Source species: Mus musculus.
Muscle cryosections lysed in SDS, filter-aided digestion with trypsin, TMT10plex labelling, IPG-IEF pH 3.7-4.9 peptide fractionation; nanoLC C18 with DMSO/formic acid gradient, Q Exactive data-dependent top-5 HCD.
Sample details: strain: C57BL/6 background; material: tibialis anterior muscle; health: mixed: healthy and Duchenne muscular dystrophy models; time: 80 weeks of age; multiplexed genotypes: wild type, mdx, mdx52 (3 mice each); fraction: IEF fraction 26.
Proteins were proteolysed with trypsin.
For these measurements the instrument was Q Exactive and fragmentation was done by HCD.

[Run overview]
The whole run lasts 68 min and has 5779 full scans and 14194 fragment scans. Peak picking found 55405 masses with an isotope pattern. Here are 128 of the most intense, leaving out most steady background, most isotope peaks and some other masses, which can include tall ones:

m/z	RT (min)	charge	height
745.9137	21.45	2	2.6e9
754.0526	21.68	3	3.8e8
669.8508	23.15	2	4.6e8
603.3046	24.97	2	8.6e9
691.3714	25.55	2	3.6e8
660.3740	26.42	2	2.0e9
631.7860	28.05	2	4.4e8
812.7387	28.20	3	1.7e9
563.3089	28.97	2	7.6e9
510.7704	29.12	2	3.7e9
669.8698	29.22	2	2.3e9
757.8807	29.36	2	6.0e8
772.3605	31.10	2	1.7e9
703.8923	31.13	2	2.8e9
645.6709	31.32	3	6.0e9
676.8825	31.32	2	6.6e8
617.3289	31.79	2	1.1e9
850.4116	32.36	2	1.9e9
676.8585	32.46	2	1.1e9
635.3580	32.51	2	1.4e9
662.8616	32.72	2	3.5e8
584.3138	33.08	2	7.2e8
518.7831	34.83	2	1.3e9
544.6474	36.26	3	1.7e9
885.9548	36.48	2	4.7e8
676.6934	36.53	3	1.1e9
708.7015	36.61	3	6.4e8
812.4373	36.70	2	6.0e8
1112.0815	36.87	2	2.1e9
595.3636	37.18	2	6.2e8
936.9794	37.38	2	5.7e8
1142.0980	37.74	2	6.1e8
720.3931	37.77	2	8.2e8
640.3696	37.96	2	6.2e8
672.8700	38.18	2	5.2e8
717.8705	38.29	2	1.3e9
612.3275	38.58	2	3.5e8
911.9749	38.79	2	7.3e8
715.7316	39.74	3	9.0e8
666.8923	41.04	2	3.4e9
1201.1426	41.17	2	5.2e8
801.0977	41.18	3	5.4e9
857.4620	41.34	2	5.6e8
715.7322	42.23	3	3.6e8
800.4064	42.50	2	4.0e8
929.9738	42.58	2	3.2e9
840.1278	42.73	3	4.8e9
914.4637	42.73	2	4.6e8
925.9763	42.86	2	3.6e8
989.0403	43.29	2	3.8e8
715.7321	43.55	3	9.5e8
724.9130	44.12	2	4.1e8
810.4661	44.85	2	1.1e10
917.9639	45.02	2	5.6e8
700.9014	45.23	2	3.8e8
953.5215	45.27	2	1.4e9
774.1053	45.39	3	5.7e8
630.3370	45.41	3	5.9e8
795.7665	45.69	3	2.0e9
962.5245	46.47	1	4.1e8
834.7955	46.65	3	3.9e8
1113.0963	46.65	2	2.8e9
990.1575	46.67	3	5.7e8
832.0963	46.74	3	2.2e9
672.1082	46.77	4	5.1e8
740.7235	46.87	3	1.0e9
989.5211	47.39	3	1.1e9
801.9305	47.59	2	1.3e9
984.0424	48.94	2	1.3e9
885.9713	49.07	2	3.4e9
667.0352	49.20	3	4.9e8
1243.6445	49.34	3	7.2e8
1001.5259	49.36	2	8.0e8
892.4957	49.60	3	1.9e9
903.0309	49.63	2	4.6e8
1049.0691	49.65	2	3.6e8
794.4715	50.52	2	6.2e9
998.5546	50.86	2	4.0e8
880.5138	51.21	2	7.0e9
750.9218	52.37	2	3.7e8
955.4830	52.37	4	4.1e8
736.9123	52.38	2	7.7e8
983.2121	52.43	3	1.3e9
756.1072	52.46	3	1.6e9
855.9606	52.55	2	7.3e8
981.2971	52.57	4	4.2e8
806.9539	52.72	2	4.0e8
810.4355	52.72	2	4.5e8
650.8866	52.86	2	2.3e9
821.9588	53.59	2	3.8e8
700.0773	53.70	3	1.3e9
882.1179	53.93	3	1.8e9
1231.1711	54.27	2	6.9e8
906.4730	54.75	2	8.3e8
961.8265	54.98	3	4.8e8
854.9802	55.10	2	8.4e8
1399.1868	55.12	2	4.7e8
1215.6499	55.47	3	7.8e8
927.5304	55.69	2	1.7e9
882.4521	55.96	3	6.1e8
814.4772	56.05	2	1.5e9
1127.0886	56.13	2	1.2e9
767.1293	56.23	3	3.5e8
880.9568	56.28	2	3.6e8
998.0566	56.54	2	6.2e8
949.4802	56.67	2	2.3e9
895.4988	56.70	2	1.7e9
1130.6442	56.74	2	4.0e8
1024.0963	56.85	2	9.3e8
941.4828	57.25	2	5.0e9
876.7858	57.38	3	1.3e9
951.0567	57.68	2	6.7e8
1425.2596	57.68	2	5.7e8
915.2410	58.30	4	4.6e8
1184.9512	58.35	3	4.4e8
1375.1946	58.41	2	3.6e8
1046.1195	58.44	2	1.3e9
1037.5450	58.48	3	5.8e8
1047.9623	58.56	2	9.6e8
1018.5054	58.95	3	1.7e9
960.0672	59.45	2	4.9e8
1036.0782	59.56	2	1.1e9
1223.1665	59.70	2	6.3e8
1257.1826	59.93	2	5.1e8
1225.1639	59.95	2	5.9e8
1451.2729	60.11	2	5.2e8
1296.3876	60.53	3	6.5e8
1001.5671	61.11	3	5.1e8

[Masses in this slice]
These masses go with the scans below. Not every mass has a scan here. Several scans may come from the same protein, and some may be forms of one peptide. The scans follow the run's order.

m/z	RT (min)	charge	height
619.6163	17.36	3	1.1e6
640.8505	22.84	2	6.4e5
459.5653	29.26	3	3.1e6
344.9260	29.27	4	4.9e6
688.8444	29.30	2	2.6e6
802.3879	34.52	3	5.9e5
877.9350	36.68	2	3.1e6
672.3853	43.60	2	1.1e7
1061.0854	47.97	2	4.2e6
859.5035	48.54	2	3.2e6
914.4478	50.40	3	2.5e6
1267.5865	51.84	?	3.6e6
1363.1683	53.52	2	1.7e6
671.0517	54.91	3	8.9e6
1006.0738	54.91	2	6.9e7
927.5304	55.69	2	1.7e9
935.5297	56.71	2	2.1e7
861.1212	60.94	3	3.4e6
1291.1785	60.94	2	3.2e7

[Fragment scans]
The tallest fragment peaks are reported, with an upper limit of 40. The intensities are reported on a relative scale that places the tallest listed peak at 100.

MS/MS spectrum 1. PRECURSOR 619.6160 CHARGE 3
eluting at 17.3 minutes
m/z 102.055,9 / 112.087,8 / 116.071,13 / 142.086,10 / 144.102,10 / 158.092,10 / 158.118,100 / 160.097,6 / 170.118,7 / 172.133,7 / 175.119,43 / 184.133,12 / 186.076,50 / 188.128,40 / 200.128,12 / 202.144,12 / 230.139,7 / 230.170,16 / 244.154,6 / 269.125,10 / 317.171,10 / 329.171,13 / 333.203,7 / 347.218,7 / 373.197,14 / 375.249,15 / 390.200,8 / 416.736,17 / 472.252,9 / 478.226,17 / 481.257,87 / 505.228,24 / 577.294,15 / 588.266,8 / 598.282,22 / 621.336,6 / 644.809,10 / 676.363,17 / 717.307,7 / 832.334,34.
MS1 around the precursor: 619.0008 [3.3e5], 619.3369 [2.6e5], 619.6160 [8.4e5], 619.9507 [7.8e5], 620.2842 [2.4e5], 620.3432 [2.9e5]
Match: [+229.1629]-C[+57.0215]DM[+15.9949]EDERVVSSER (confidence 99%)
Protein: Ras-related protein Rab-3A (Rab3a, P63011)
Assignments: 175.12 -> y1, 478.23 -> y4, 577.29 -> y5, 676.36 -> y6, 416.74 -> y7++, 481.26 -> y8++, 390.20 -> b1, 505.23 -> b2, 158.09 -> y1-NH3, 472.25 -> y8-H2O++, 588.27 -> b3-CH4SO, 717.31 -> b4-CH4SO, 832.33 -> b5-CH4SO, 598.28 -> prec-CH4SO+++, 102.06 -> imm(E), 112.09 -> imm(R-NH3), 230.17 -> tag ion

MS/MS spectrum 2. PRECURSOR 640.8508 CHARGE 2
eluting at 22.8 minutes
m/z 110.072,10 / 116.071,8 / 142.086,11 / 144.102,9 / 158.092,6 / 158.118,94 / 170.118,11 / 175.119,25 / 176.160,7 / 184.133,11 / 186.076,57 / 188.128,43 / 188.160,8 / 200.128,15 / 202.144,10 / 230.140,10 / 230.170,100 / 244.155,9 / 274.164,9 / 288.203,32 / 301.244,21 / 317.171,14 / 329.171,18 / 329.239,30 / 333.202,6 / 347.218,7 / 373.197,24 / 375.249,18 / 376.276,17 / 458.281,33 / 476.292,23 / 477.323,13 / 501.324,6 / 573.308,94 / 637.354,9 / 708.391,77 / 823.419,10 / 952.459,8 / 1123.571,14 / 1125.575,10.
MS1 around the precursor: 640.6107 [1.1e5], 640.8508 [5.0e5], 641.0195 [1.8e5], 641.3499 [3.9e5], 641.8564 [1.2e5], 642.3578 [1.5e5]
Match: [+229.1629]-VEN[+0.9840]AC[+57.0215]TK[+229.1629] (confidence 99%)
Protein: Vinculin (Vcl, Q64727)
Assignments: 376.28 -> y1, 477.32 -> y2, 637.35 -> y3, 708.39 -> y4, 823.42 -> y5, 952.46 -> y6, 329.24 -> b1, 458.28 -> b2, 573.31 -> b3, 301.24 -> a1, 230.17 -> tag ion

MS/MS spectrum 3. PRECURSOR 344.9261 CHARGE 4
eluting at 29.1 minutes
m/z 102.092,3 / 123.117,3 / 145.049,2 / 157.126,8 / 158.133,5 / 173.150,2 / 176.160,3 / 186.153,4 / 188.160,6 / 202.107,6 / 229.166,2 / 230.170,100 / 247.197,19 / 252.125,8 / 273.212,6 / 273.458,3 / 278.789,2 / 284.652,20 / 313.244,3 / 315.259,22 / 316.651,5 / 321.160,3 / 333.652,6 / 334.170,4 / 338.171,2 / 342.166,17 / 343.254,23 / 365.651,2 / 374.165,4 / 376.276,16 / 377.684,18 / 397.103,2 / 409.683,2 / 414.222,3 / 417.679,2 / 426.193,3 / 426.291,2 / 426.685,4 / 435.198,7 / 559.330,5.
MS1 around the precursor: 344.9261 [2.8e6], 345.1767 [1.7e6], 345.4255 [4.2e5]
Match: [+229.1629]-LTDADAM[+15.9949]K[+229.1629] with a calcium ion in place of two protons (+37.947 Da) (unlocalised) (confidence 90%)
Protein: ATP synthase F(1) complex subunit alpha, mitochondrial (Atp5f1a, Q03265)
Assignments: 376.28 -> y1, 374.17 -> y4++, 409.68 -> y5++, 343.25 -> b1, 559.33 -> b3, 342.17 -> y4-CH4SO++, 365.65 -> y4-NH3++, 377.68 -> y5-CH4SO++, 426.29 -> b2-H2O, 315.26 -> a1, 230.17 -> tag ion

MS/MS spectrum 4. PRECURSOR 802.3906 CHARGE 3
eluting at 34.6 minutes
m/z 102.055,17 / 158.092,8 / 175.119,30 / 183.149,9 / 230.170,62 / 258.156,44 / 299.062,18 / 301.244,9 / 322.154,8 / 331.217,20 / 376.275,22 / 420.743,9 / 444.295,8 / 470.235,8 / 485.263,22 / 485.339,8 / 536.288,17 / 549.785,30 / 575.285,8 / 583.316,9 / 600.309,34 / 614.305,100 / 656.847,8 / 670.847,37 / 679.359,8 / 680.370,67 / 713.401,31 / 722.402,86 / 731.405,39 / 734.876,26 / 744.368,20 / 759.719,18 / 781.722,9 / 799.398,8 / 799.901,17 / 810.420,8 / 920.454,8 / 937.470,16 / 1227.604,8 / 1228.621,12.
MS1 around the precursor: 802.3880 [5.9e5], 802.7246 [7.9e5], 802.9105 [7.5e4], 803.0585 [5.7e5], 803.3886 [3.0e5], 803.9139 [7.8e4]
Match: [+229.1629]-VRPEEEEELQEPLM[+15.9949]EM[+15.9949]R (confidence 99%)
Protein: GPI ethanolamine phosphate transferase 3, catalytic subunit (Pigo, Q562G0)
Assignments: 175.12 -> y1, 322.15 -> y2, 485.34 -> b2, 420.74 -> b5++, 485.26 -> b6++, 549.79 -> b7++, 1227.60 -> b8, 614.31 -> b8++, 670.85 -> b9++, 734.88 -> b10++, 799.40 -> b11++, 158.09 -> y1-NH3, 258.16 -> y2-CH4SO, 744.37 -> y6-CH4SO, 301.24 -> a1, 102.06 -> imm(E), 230.17 -> tag ion

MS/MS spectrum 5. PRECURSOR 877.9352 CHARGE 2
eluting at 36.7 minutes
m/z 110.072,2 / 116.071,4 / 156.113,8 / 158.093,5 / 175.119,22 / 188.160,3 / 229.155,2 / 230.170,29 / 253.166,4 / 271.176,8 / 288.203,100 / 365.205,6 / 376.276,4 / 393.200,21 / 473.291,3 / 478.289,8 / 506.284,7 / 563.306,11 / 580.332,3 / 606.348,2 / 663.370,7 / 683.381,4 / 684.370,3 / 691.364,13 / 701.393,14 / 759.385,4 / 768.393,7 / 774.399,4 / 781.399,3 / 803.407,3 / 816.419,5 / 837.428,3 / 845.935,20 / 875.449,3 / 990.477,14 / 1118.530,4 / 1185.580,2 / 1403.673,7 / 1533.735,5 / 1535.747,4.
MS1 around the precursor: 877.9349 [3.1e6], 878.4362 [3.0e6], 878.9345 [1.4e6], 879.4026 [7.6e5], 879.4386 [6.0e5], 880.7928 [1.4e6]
Match: [+229.1629]-M[+31.9898]LGQM[+15.9949]TDQVADLR (confidence 90%)
Protein: Vinculin (Vcl, Q64727)
Assignments: 175.12 -> y1, 288.20 -> y2, 701.39 -> y6, 816.42 -> y7, 393.20 -> b1, 506.28 -> b2, 563.31 -> b3, 691.36 -> b4, 158.09 -> y1-NH3, 271.18 -> y2-NH3, 683.38 -> y6-H2O, 684.37 -> y6-NH3, 1185.58 -> y11-CH4SO, 774.40 -> b5-CH4SO, 875.45 -> b6-CH4SO, 990.48 -> b7-CH4SO, 1118.53 -> b8-CH4SO, 1403.67 -> b11-CH4SO, 365.21 -> a1, 478.29 -> a2, 663.37 -> a4, 845.94 -> prec-CH4SO++, 230.17 -> tag ion

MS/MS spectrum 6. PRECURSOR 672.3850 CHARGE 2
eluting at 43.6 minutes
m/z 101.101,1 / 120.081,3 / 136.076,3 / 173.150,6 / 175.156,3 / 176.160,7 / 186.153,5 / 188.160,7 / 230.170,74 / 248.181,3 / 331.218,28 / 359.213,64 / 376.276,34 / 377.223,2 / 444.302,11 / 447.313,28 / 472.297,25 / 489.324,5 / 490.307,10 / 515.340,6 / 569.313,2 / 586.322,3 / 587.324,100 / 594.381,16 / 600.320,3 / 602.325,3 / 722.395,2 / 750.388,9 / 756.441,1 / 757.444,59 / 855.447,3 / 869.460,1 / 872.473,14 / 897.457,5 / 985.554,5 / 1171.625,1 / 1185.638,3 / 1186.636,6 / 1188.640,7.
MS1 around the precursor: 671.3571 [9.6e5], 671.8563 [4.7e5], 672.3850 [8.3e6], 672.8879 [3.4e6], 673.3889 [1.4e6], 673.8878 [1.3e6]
Match: [+229.1629]-ELN[+0.9840]YFAK[+229.1629] (confidence 99%)
Protein: Phosphoglycerate kinase 1 (Pgk1, P09411)
Assignments: 376.28 -> y1, 447.31 -> y2, 594.38 -> y3, 757.44 -> y4, 872.47 -> y5, 985.55 -> y6, 359.21 -> b1, 472.30 -> b2, 587.32 -> b3, 750.39 -> b4, 897.46 -> b5, 855.45 -> y5-NH3, 569.31 -> b3-H2O, 331.22 -> a1, 444.30 -> a2, 722.40 -> a4, 869.46 -> a5, 120.08 -> imm(F), 136.08 -> imm(Y), 230.17 -> tag ion

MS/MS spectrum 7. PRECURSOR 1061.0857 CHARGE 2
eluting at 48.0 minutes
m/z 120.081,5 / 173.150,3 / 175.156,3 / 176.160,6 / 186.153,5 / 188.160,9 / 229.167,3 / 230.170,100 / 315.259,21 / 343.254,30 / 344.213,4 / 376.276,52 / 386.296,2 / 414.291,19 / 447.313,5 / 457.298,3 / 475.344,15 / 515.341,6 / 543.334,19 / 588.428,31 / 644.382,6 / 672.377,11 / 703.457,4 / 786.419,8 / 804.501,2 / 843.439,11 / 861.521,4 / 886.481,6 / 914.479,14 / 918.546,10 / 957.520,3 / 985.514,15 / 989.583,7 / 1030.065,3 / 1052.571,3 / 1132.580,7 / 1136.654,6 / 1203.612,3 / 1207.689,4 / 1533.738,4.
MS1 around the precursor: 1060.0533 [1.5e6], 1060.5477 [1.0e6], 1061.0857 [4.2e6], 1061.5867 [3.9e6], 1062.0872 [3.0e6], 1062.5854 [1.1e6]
Match: [+229.1629]-IAEENGAAFAGGTDLVK[+229.1629] (confidence 99%)
Protein: Large ribosomal subunit protein uL1m (Mrpl1, Q99N96)
Assignments: 376.28 -> y1, 475.34 -> y2, 588.43 -> y3, 703.46 -> y4, 804.50 -> y5, 861.52 -> y6, 918.55 -> y7, 989.58 -> y8, 1136.65 -> y9, 1207.69 -> y10, 343.25 -> b1, 414.29 -> b2, 543.33 -> b3, 672.38 -> b4, 786.42 -> b5, 843.44 -> b6, 914.48 -> b7, 985.51 -> b8, 1132.58 -> b9, 1203.61 -> b10, 1533.74 -> b14, 315.26 -> a1, 386.30 -> a2, 515.34 -> a3, 644.38 -> a4, 886.48 -> a7, 957.52 -> a8, 1052.57 -> prec-NH3++, 120.08 -> imm(F), 230.17 -> tag ion

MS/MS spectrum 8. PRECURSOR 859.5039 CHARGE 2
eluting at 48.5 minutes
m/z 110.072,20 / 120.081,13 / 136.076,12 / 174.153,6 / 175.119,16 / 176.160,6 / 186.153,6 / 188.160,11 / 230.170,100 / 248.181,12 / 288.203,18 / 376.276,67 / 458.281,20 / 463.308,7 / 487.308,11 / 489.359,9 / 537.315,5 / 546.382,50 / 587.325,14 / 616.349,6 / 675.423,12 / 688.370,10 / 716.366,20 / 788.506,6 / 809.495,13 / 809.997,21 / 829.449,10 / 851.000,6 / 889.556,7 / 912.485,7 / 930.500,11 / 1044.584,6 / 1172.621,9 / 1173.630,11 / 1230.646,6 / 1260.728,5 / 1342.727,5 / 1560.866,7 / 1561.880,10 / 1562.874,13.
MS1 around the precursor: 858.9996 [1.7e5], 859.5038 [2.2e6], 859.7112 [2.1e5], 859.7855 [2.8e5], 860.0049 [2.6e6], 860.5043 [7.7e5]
Match: [+229.1629]-K[+100.0160]EELTLEGIK[+229.1629] (confidence 90%)
Protein: Eukaryotic initiation factor 4A-II (Eif4a2, P10630)
Assignments: 376.28 -> y1, 489.36 -> y2, 546.38 -> y3, 675.42 -> y4, 788.51 -> y5, 889.56 -> y6, 1260.73 -> y9, 458.28 -> b1, 587.33 -> b2, 716.37 -> b3, 829.45 -> b4, 930.50 -> b5, 1172.62 -> b7, 1342.73 -> b9, 912.49 -> b5-H2O, 688.37 -> a3, 230.17 -> tag ion, 1173.63 -> b7 13C

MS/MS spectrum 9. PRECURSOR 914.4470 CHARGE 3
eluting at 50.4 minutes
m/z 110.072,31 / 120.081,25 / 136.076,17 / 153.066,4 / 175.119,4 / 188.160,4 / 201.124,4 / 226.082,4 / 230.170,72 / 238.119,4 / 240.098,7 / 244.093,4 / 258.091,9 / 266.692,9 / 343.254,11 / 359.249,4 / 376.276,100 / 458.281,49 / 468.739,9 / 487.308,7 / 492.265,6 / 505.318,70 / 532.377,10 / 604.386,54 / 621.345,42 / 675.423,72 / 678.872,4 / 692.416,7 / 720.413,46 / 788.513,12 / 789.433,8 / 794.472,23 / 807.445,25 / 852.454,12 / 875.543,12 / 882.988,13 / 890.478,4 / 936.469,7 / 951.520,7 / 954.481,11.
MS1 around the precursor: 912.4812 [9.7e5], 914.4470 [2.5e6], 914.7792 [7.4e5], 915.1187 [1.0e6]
Match: [+229.1629]-LDYVSM[+15.9949]M[+15.9949]C[+57.0215]NEQAYSIAVEK[+229.1629] (confidence 99%)
Protein: NADH dehydrogenase [ubiquinone] iron-sulfur protein 2, mitochondrial (Ndufs2, Q91WD5)
Assignments: 376.28 -> y1, 505.32 -> y2, 604.39 -> y3, 675.42 -> y4, 788.51 -> y5, 875.54 -> y6, 343.25 -> b1, 458.28 -> b2, 621.35 -> b3, 720.41 -> b4, 807.45 -> b5, 954.48 -> b6, 359.25 -> y1-NH3, 487.31 -> y2-H2O, 789.43 -> b5-H2O, 890.48 -> b6-CH4SO, 936.47 -> b6-H2O, 692.42 -> a4, 201.12 -> internal SI, 226.08 -> internal NE-H2O, 244.09 -> internal NE, 136.08 -> imm(Y), 230.17 -> tag ion

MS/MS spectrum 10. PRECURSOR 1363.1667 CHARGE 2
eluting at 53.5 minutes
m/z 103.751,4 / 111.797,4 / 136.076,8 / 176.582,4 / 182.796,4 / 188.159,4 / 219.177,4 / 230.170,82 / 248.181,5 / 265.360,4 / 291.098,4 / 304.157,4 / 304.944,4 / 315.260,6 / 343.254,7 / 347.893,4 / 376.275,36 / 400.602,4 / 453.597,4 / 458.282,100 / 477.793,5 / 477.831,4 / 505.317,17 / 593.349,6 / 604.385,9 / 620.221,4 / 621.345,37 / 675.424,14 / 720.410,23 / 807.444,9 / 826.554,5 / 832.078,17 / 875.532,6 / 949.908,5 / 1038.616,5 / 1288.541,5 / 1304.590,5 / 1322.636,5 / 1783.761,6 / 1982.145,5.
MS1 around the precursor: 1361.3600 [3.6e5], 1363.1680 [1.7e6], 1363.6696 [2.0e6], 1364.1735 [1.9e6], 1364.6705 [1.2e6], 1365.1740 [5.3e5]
Compared with scan 9, this peptide measures about 16.00 Da lighter. Shared peaks include scan 9's b3, b4, b5, y1, y2, y3, y4 and y6.
Match: [+229.1629]-LDYVSMM[+15.9949]C[+57.0215]NEQAYSIAVEK[+229.1629] (confidence 55%); or [+229.1629]-LDYVSM[+15.9949]MC[+57.0215]NEQAYSIAVEK[+229.1629] (confidence 45%)
Protein: NADH dehydrogenase [ubiquinone] iron-sulfur protein 2, mitochondrial (Ndufs2, Q91WD5)
Assignments (best match): 376.28 -> y1, 505.32 -> y2, 604.39 -> y3, 675.42 -> y4, 875.53 -> y6, 343.25 -> b1, 458.28 -> b2, 621.35 -> b3, 720.41 -> b4, 807.44 -> b5, 315.26 -> a1, 593.35 -> a3, 136.08 -> imm(Y), 230.17 -> tag ion

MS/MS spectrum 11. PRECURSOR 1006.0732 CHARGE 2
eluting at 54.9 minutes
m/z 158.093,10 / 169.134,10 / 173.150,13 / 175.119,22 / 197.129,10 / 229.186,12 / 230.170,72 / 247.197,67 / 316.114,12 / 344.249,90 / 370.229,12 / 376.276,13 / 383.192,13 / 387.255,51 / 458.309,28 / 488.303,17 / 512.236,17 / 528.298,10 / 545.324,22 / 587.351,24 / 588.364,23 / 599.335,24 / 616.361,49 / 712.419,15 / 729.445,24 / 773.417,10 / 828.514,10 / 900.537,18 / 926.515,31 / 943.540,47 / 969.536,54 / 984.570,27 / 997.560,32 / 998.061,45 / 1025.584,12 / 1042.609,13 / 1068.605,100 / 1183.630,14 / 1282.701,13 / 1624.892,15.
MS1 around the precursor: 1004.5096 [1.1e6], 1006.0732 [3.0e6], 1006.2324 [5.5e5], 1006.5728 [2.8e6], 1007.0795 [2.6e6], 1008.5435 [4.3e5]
Match: [+229.1629]-R[+0.9840]TGAIVDVPVGEELLGR (confidence 90%)
Protein: ATP synthase F(1) complex subunit alpha, mitochondrial (Atp5f1a, Q03265)
Assignments: 175.12 -> y1, 458.31 -> y4, 587.35 -> y5, 773.42 -> y7, 969.54 -> y9, 1068.61 -> y10, 1183.63 -> y11, 1282.70 -> y12, 1624.89 -> y16, 387.26 -> b1, 488.30 -> b2, 545.32 -> b3, 616.36 -> b4, 729.45 -> b5, 828.51 -> b6, 943.54 -> b7, 1042.61 -> b8, 158.09 -> y1-NH3, 528.30 -> b3-NH3, 599.34 -> b4-NH3, 712.42 -> b5-NH3, 926.52 -> b7-NH3, 1025.58 -> b8-NH3, 588.36 -> a4, 997.56 -> prec-NH3++, 169.13 -> internal VP-CO, 197.13 -> internal VP, 316.11 -> internal GEE, 383.19 -> internal PVGE, 512.24 -> internal PVGEE, 230.17 -> tag ion, 998.06 -> prec-NH3++ 13C

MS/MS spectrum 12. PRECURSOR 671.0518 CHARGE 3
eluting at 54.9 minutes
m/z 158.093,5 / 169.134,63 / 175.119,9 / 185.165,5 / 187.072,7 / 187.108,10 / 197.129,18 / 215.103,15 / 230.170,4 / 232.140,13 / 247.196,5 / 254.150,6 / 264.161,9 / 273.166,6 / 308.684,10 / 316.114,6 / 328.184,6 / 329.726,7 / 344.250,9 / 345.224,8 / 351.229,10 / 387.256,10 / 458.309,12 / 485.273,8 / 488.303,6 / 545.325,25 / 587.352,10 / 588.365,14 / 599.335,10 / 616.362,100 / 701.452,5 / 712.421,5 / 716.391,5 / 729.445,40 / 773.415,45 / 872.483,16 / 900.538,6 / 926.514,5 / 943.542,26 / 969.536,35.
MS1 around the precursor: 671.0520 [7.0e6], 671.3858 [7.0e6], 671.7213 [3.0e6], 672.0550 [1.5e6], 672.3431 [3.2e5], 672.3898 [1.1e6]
Same neutral mass as scan 11, at another charge and at about the same time. Shared peaks include that scan's b4, b5, b7, y1, y4, y5, y7 and y9.
Match: [+229.1629]-R[+0.9840]TGAIVDVPVGEELLGR (confidence 90%)
Protein: ATP synthase F(1) complex subunit alpha, mitochondrial (Atp5f1a, Q03265)
Assignments: 175.12 -> y1, 232.14 -> y2, 345.22 -> y3, 458.31 -> y4, 587.35 -> y5, 716.39 -> y6, 773.42 -> y7, 872.48 -> y8, 969.54 -> y9, 485.27 -> y9++, 387.26 -> b1, 488.30 -> b2, 545.33 -> b3, 273.17 -> b3++, 616.36 -> b4, 308.68 -> b4++, 729.45 -> b5, 943.54 -> b7, 158.09 -> y1-NH3, 264.16 -> b3-H2O++, 599.34 -> b4-NH3, 712.42 -> b5-NH3, 926.51 -> b7-NH3, 588.37 -> a4, 701.45 -> a5, 169.13 -> internal VP-CO, 187.07 -> internal GE, 187.11 -> internal VD-CO, 197.13 -> internal VP, 215.10 -> internal VD, 254.15 -> internal PVG, 316.11 -> internal GEE, 230.17 -> tag ion

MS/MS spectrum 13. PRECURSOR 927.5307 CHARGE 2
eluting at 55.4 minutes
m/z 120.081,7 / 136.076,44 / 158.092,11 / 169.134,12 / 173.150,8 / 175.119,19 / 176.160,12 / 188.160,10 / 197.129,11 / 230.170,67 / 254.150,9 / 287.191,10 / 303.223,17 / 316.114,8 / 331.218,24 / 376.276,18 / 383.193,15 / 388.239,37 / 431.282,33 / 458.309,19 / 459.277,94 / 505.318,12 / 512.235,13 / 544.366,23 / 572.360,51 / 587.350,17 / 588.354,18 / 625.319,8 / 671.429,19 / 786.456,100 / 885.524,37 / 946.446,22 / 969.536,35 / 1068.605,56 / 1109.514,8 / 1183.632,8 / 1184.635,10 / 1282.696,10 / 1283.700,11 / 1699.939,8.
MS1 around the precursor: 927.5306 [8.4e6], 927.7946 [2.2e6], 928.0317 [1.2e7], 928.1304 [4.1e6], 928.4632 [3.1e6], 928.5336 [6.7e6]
Relative to scan 11, this peptide measures about 157.09 Da lighter. Recurring here: scan 11's y1, y4, y5, y9, y10, y11 and y12. Moved by the same mass: scan 11's b2 to 331.22 (b1 here), b3 to 388.24 (b2 here), b4 to 459.28 (b3 here), b5 to 572.36 (b4 here), b6 to 671.43 (b5 here).
Match: [+229.1629]-TGAIVDVPVGEELLGR (confidence 99%)
Protein: ATP synthase F(1) complex subunit alpha, mitochondrial (Atp5f1a, Q03265)
Assignments: 175.12 -> y1, 458.31 -> y4, 587.35 -> y5, 969.54 -> y9, 1068.61 -> y10, 1183.63 -> y11, 1282.70 -> y12, 331.22 -> b1, 388.24 -> b2, 459.28 -> b3, 572.36 -> b4, 671.43 -> b5, 786.46 -> b6, 885.52 -> b7, 158.09 -> y1-NH3, 303.22 -> a1, 431.28 -> a3, 544.37 -> a4, 169.13 -> internal VP-CO, 197.13 -> internal VP, 254.15 -> internal PVG, 316.11 -> internal GEE, 383.19 -> internal PVGE, 512.24 -> internal PVGEE, 625.32 -> internal PVGEEL, 230.17 -> tag ion, 1184.64 -> y11 13C, 1283.70 -> y12 13C

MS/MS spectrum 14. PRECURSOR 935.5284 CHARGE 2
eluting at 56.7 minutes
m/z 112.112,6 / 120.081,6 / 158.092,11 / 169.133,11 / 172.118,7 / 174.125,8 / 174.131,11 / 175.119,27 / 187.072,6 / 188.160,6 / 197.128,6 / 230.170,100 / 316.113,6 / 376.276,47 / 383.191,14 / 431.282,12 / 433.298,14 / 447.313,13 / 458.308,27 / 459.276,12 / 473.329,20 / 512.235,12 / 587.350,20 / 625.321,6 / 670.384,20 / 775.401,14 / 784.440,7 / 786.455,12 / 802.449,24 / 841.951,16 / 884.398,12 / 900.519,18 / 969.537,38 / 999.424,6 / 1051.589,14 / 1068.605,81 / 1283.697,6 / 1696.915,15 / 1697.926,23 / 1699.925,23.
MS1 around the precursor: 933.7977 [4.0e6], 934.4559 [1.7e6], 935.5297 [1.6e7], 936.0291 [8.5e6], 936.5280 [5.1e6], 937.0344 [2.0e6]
Match: unassigned

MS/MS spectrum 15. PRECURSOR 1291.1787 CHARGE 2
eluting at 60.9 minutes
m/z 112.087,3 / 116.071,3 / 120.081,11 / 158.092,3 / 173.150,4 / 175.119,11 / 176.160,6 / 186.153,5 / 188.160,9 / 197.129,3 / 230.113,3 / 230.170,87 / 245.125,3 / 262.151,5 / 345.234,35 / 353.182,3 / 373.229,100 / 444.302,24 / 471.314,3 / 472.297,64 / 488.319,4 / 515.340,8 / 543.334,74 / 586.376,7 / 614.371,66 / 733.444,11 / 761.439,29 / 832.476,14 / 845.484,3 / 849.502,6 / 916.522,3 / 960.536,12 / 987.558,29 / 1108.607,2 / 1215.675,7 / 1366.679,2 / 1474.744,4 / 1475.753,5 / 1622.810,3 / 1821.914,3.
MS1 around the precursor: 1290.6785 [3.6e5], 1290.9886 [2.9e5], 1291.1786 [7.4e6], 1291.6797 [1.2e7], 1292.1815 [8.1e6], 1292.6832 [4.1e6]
Match: [+229.1629]-E[+14.0157]VAAFAQFGSDLDAATQQLLSR (confidence 90%)
Protein: ATP synthase F(1) complex subunit alpha, mitochondrial (Atp5f1a, Q03265)
Assignments: 175.12 -> y1, 262.15 -> y2, 488.32 -> y4, 845.48 -> y7, 916.52 -> y8, 987.56 -> y9, 1215.68 -> y11, 1474.74 -> y14, 373.23 -> b1, 472.30 -> b2, 543.33 -> b3, 614.37 -> b4, 761.44 -> b5, 832.48 -> b6, 960.54 -> b7, 1366.68 -> b11, 158.09 -> y1-NH3, 245.13 -> y2-NH3, 345.23 -> a1, 444.30 -> a2, 515.34 -> a3, 586.38 -> a4, 733.44 -> a5, 230.11 -> internal TQ, 112.09 -> imm(R-NH3), 120.08 -> imm(F), 230.17 -> tag ion, 1475.75 -> y14 13C

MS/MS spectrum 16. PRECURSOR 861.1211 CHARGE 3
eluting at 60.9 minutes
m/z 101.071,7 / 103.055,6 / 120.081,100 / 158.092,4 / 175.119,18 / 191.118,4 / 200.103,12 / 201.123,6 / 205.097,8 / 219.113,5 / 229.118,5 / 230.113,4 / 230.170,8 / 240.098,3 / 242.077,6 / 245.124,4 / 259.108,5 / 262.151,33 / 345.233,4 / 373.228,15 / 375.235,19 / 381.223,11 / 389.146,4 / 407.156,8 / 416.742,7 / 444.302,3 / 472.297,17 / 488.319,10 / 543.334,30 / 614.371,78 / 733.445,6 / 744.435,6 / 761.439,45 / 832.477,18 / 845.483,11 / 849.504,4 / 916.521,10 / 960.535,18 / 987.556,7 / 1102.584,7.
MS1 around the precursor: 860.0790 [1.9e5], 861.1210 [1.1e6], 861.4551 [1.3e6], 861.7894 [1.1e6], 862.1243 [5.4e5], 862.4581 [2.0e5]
Same neutral mass as scan 15, in a different charge state and at about the same time. Recurring here: that scan's b6, b7, y1, y2, y4, y7, y8 and y9.
Match: [+229.1629]-E[+14.0157]VAAFAQFGSDLDAATQQLLSR (confidence 90%)
Protein: ATP synthase F(1) complex subunit alpha, mitochondrial (Atp5f1a, Q03265)
Assignments: 175.12 -> y1, 262.15 -> y2, 375.24 -> y3, 488.32 -> y4, 744.44 -> y6, 845.48 -> y7, 916.52 -> y8, 987.56 -> y9, 1102.58 -> y10, 373.23 -> b1, 472.30 -> b2, 543.33 -> b3, 614.37 -> b4, 761.44 -> b5, 832.48 -> b6, 960.54 -> b7, 158.09 -> y1-NH3, 245.12 -> y2-NH3, 345.23 -> a1, 444.30 -> a2, 733.45 -> a5, 191.12 -> internal AF-CO, 200.10 -> internal AQ, 201.12 -> internal LS, 205.10 -> internal FG, 219.11 -> internal AF, 229.12 -> internal DL, 230.11 -> internal TQ, 407.16 -> internal FGSD, 101.07 -> imm(Q), 120.08 -> imm(F), 230.17 -> tag ion

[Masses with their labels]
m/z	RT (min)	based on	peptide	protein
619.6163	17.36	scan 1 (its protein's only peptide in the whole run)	[+229.1629]-C[+57.0215]DM[+15.9949]EDERVVSSER	Rab3a (rests on one peptide)
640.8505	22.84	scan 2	[+229.1629]-VEN[+0.9840]AC[+57.0215]TK[+229.1629]	Vcl
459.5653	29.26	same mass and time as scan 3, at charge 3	[+229.1629]-LTDADAM[+15.9949]K[+229.1629] plus a calcium ion in place of two protons (+37.947 Da), site not determined	Atp5f1a
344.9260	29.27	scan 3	[+229.1629]-LTDADAM[+15.9949]K[+229.1629] and a calcium ion in place of two protons (+37.947 Da), position not fixed by the fragments	Atp5f1a
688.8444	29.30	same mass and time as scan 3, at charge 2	[+229.1629]-LTDADAM[+15.9949]K[+229.1629] with a calcium ion in place of two protons (+37.947 Da) (unlocalised)	Atp5f1a
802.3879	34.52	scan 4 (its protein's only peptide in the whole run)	[+229.1629]-VRPEEEEELQEPLM[+15.9949]EM[+15.9949]R	Pigo (rests on one peptide)
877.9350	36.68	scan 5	[+229.1629]-M[+31.9898]LGQM[+15.9949]TDQVADLR	Vcl
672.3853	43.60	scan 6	[+229.1629]-ELN[+0.9840]YFAK[+229.1629]	Pgk1
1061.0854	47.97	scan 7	[+229.1629]-IAEENGAAFAGGTDLVK[+229.1629]	Mrpl1
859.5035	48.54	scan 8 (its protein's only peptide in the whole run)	[+229.1629]-K[+100.0160]EELTLEGIK[+229.1629]	Eif4a2 (rests on one peptide)
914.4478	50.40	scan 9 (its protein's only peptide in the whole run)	[+229.1629]-LDYVSM[+15.9949]M[+15.9949]C[+57.0215]NEQAYSIAVEK[+229.1629]	Ndufs2 (rests on one peptide)
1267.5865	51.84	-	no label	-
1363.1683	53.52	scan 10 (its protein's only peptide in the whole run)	[+229.1629]-LDYVSMM[+15.9949]C[+57.0215]NEQAYSIAVEK[+229.1629] (site uncertain)	Ndufs2 (rests on one peptide)
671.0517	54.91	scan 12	[+229.1629]-R[+0.9840]TGAIVDVPVGEELLGR	Atp5f1a
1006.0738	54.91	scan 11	[+229.1629]-R[+0.9840]TGAIVDVPVGEELLGR	Atp5f1a
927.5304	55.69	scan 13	[+229.1629]-TGAIVDVPVGEELLGR	Atp5f1a
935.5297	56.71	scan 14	no label	-
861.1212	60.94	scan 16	[+229.1629]-E[+14.0157]VAAFAQFGSDLDAATQQLLSR	Atp5f1a
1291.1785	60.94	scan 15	[+229.1629]-E[+14.0157]VAAFAQFGSDLDAATQQLLSR	Atp5f1a

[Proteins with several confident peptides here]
- Scans 2 and 5: 2 peptides of Vinculin (Vcl, Q64727). These scans cover residues 81-87 and 327-339 of its 1066 residues.
- Scans 3, 11, 12, 13, 15 and 16: 4 peptides of ATP synthase F(1) complex subunit alpha, mitochondrial (Atp5f1a, Q03265). These scans cover residues 133-149, 263-270 and 442-463 of its 553 residues.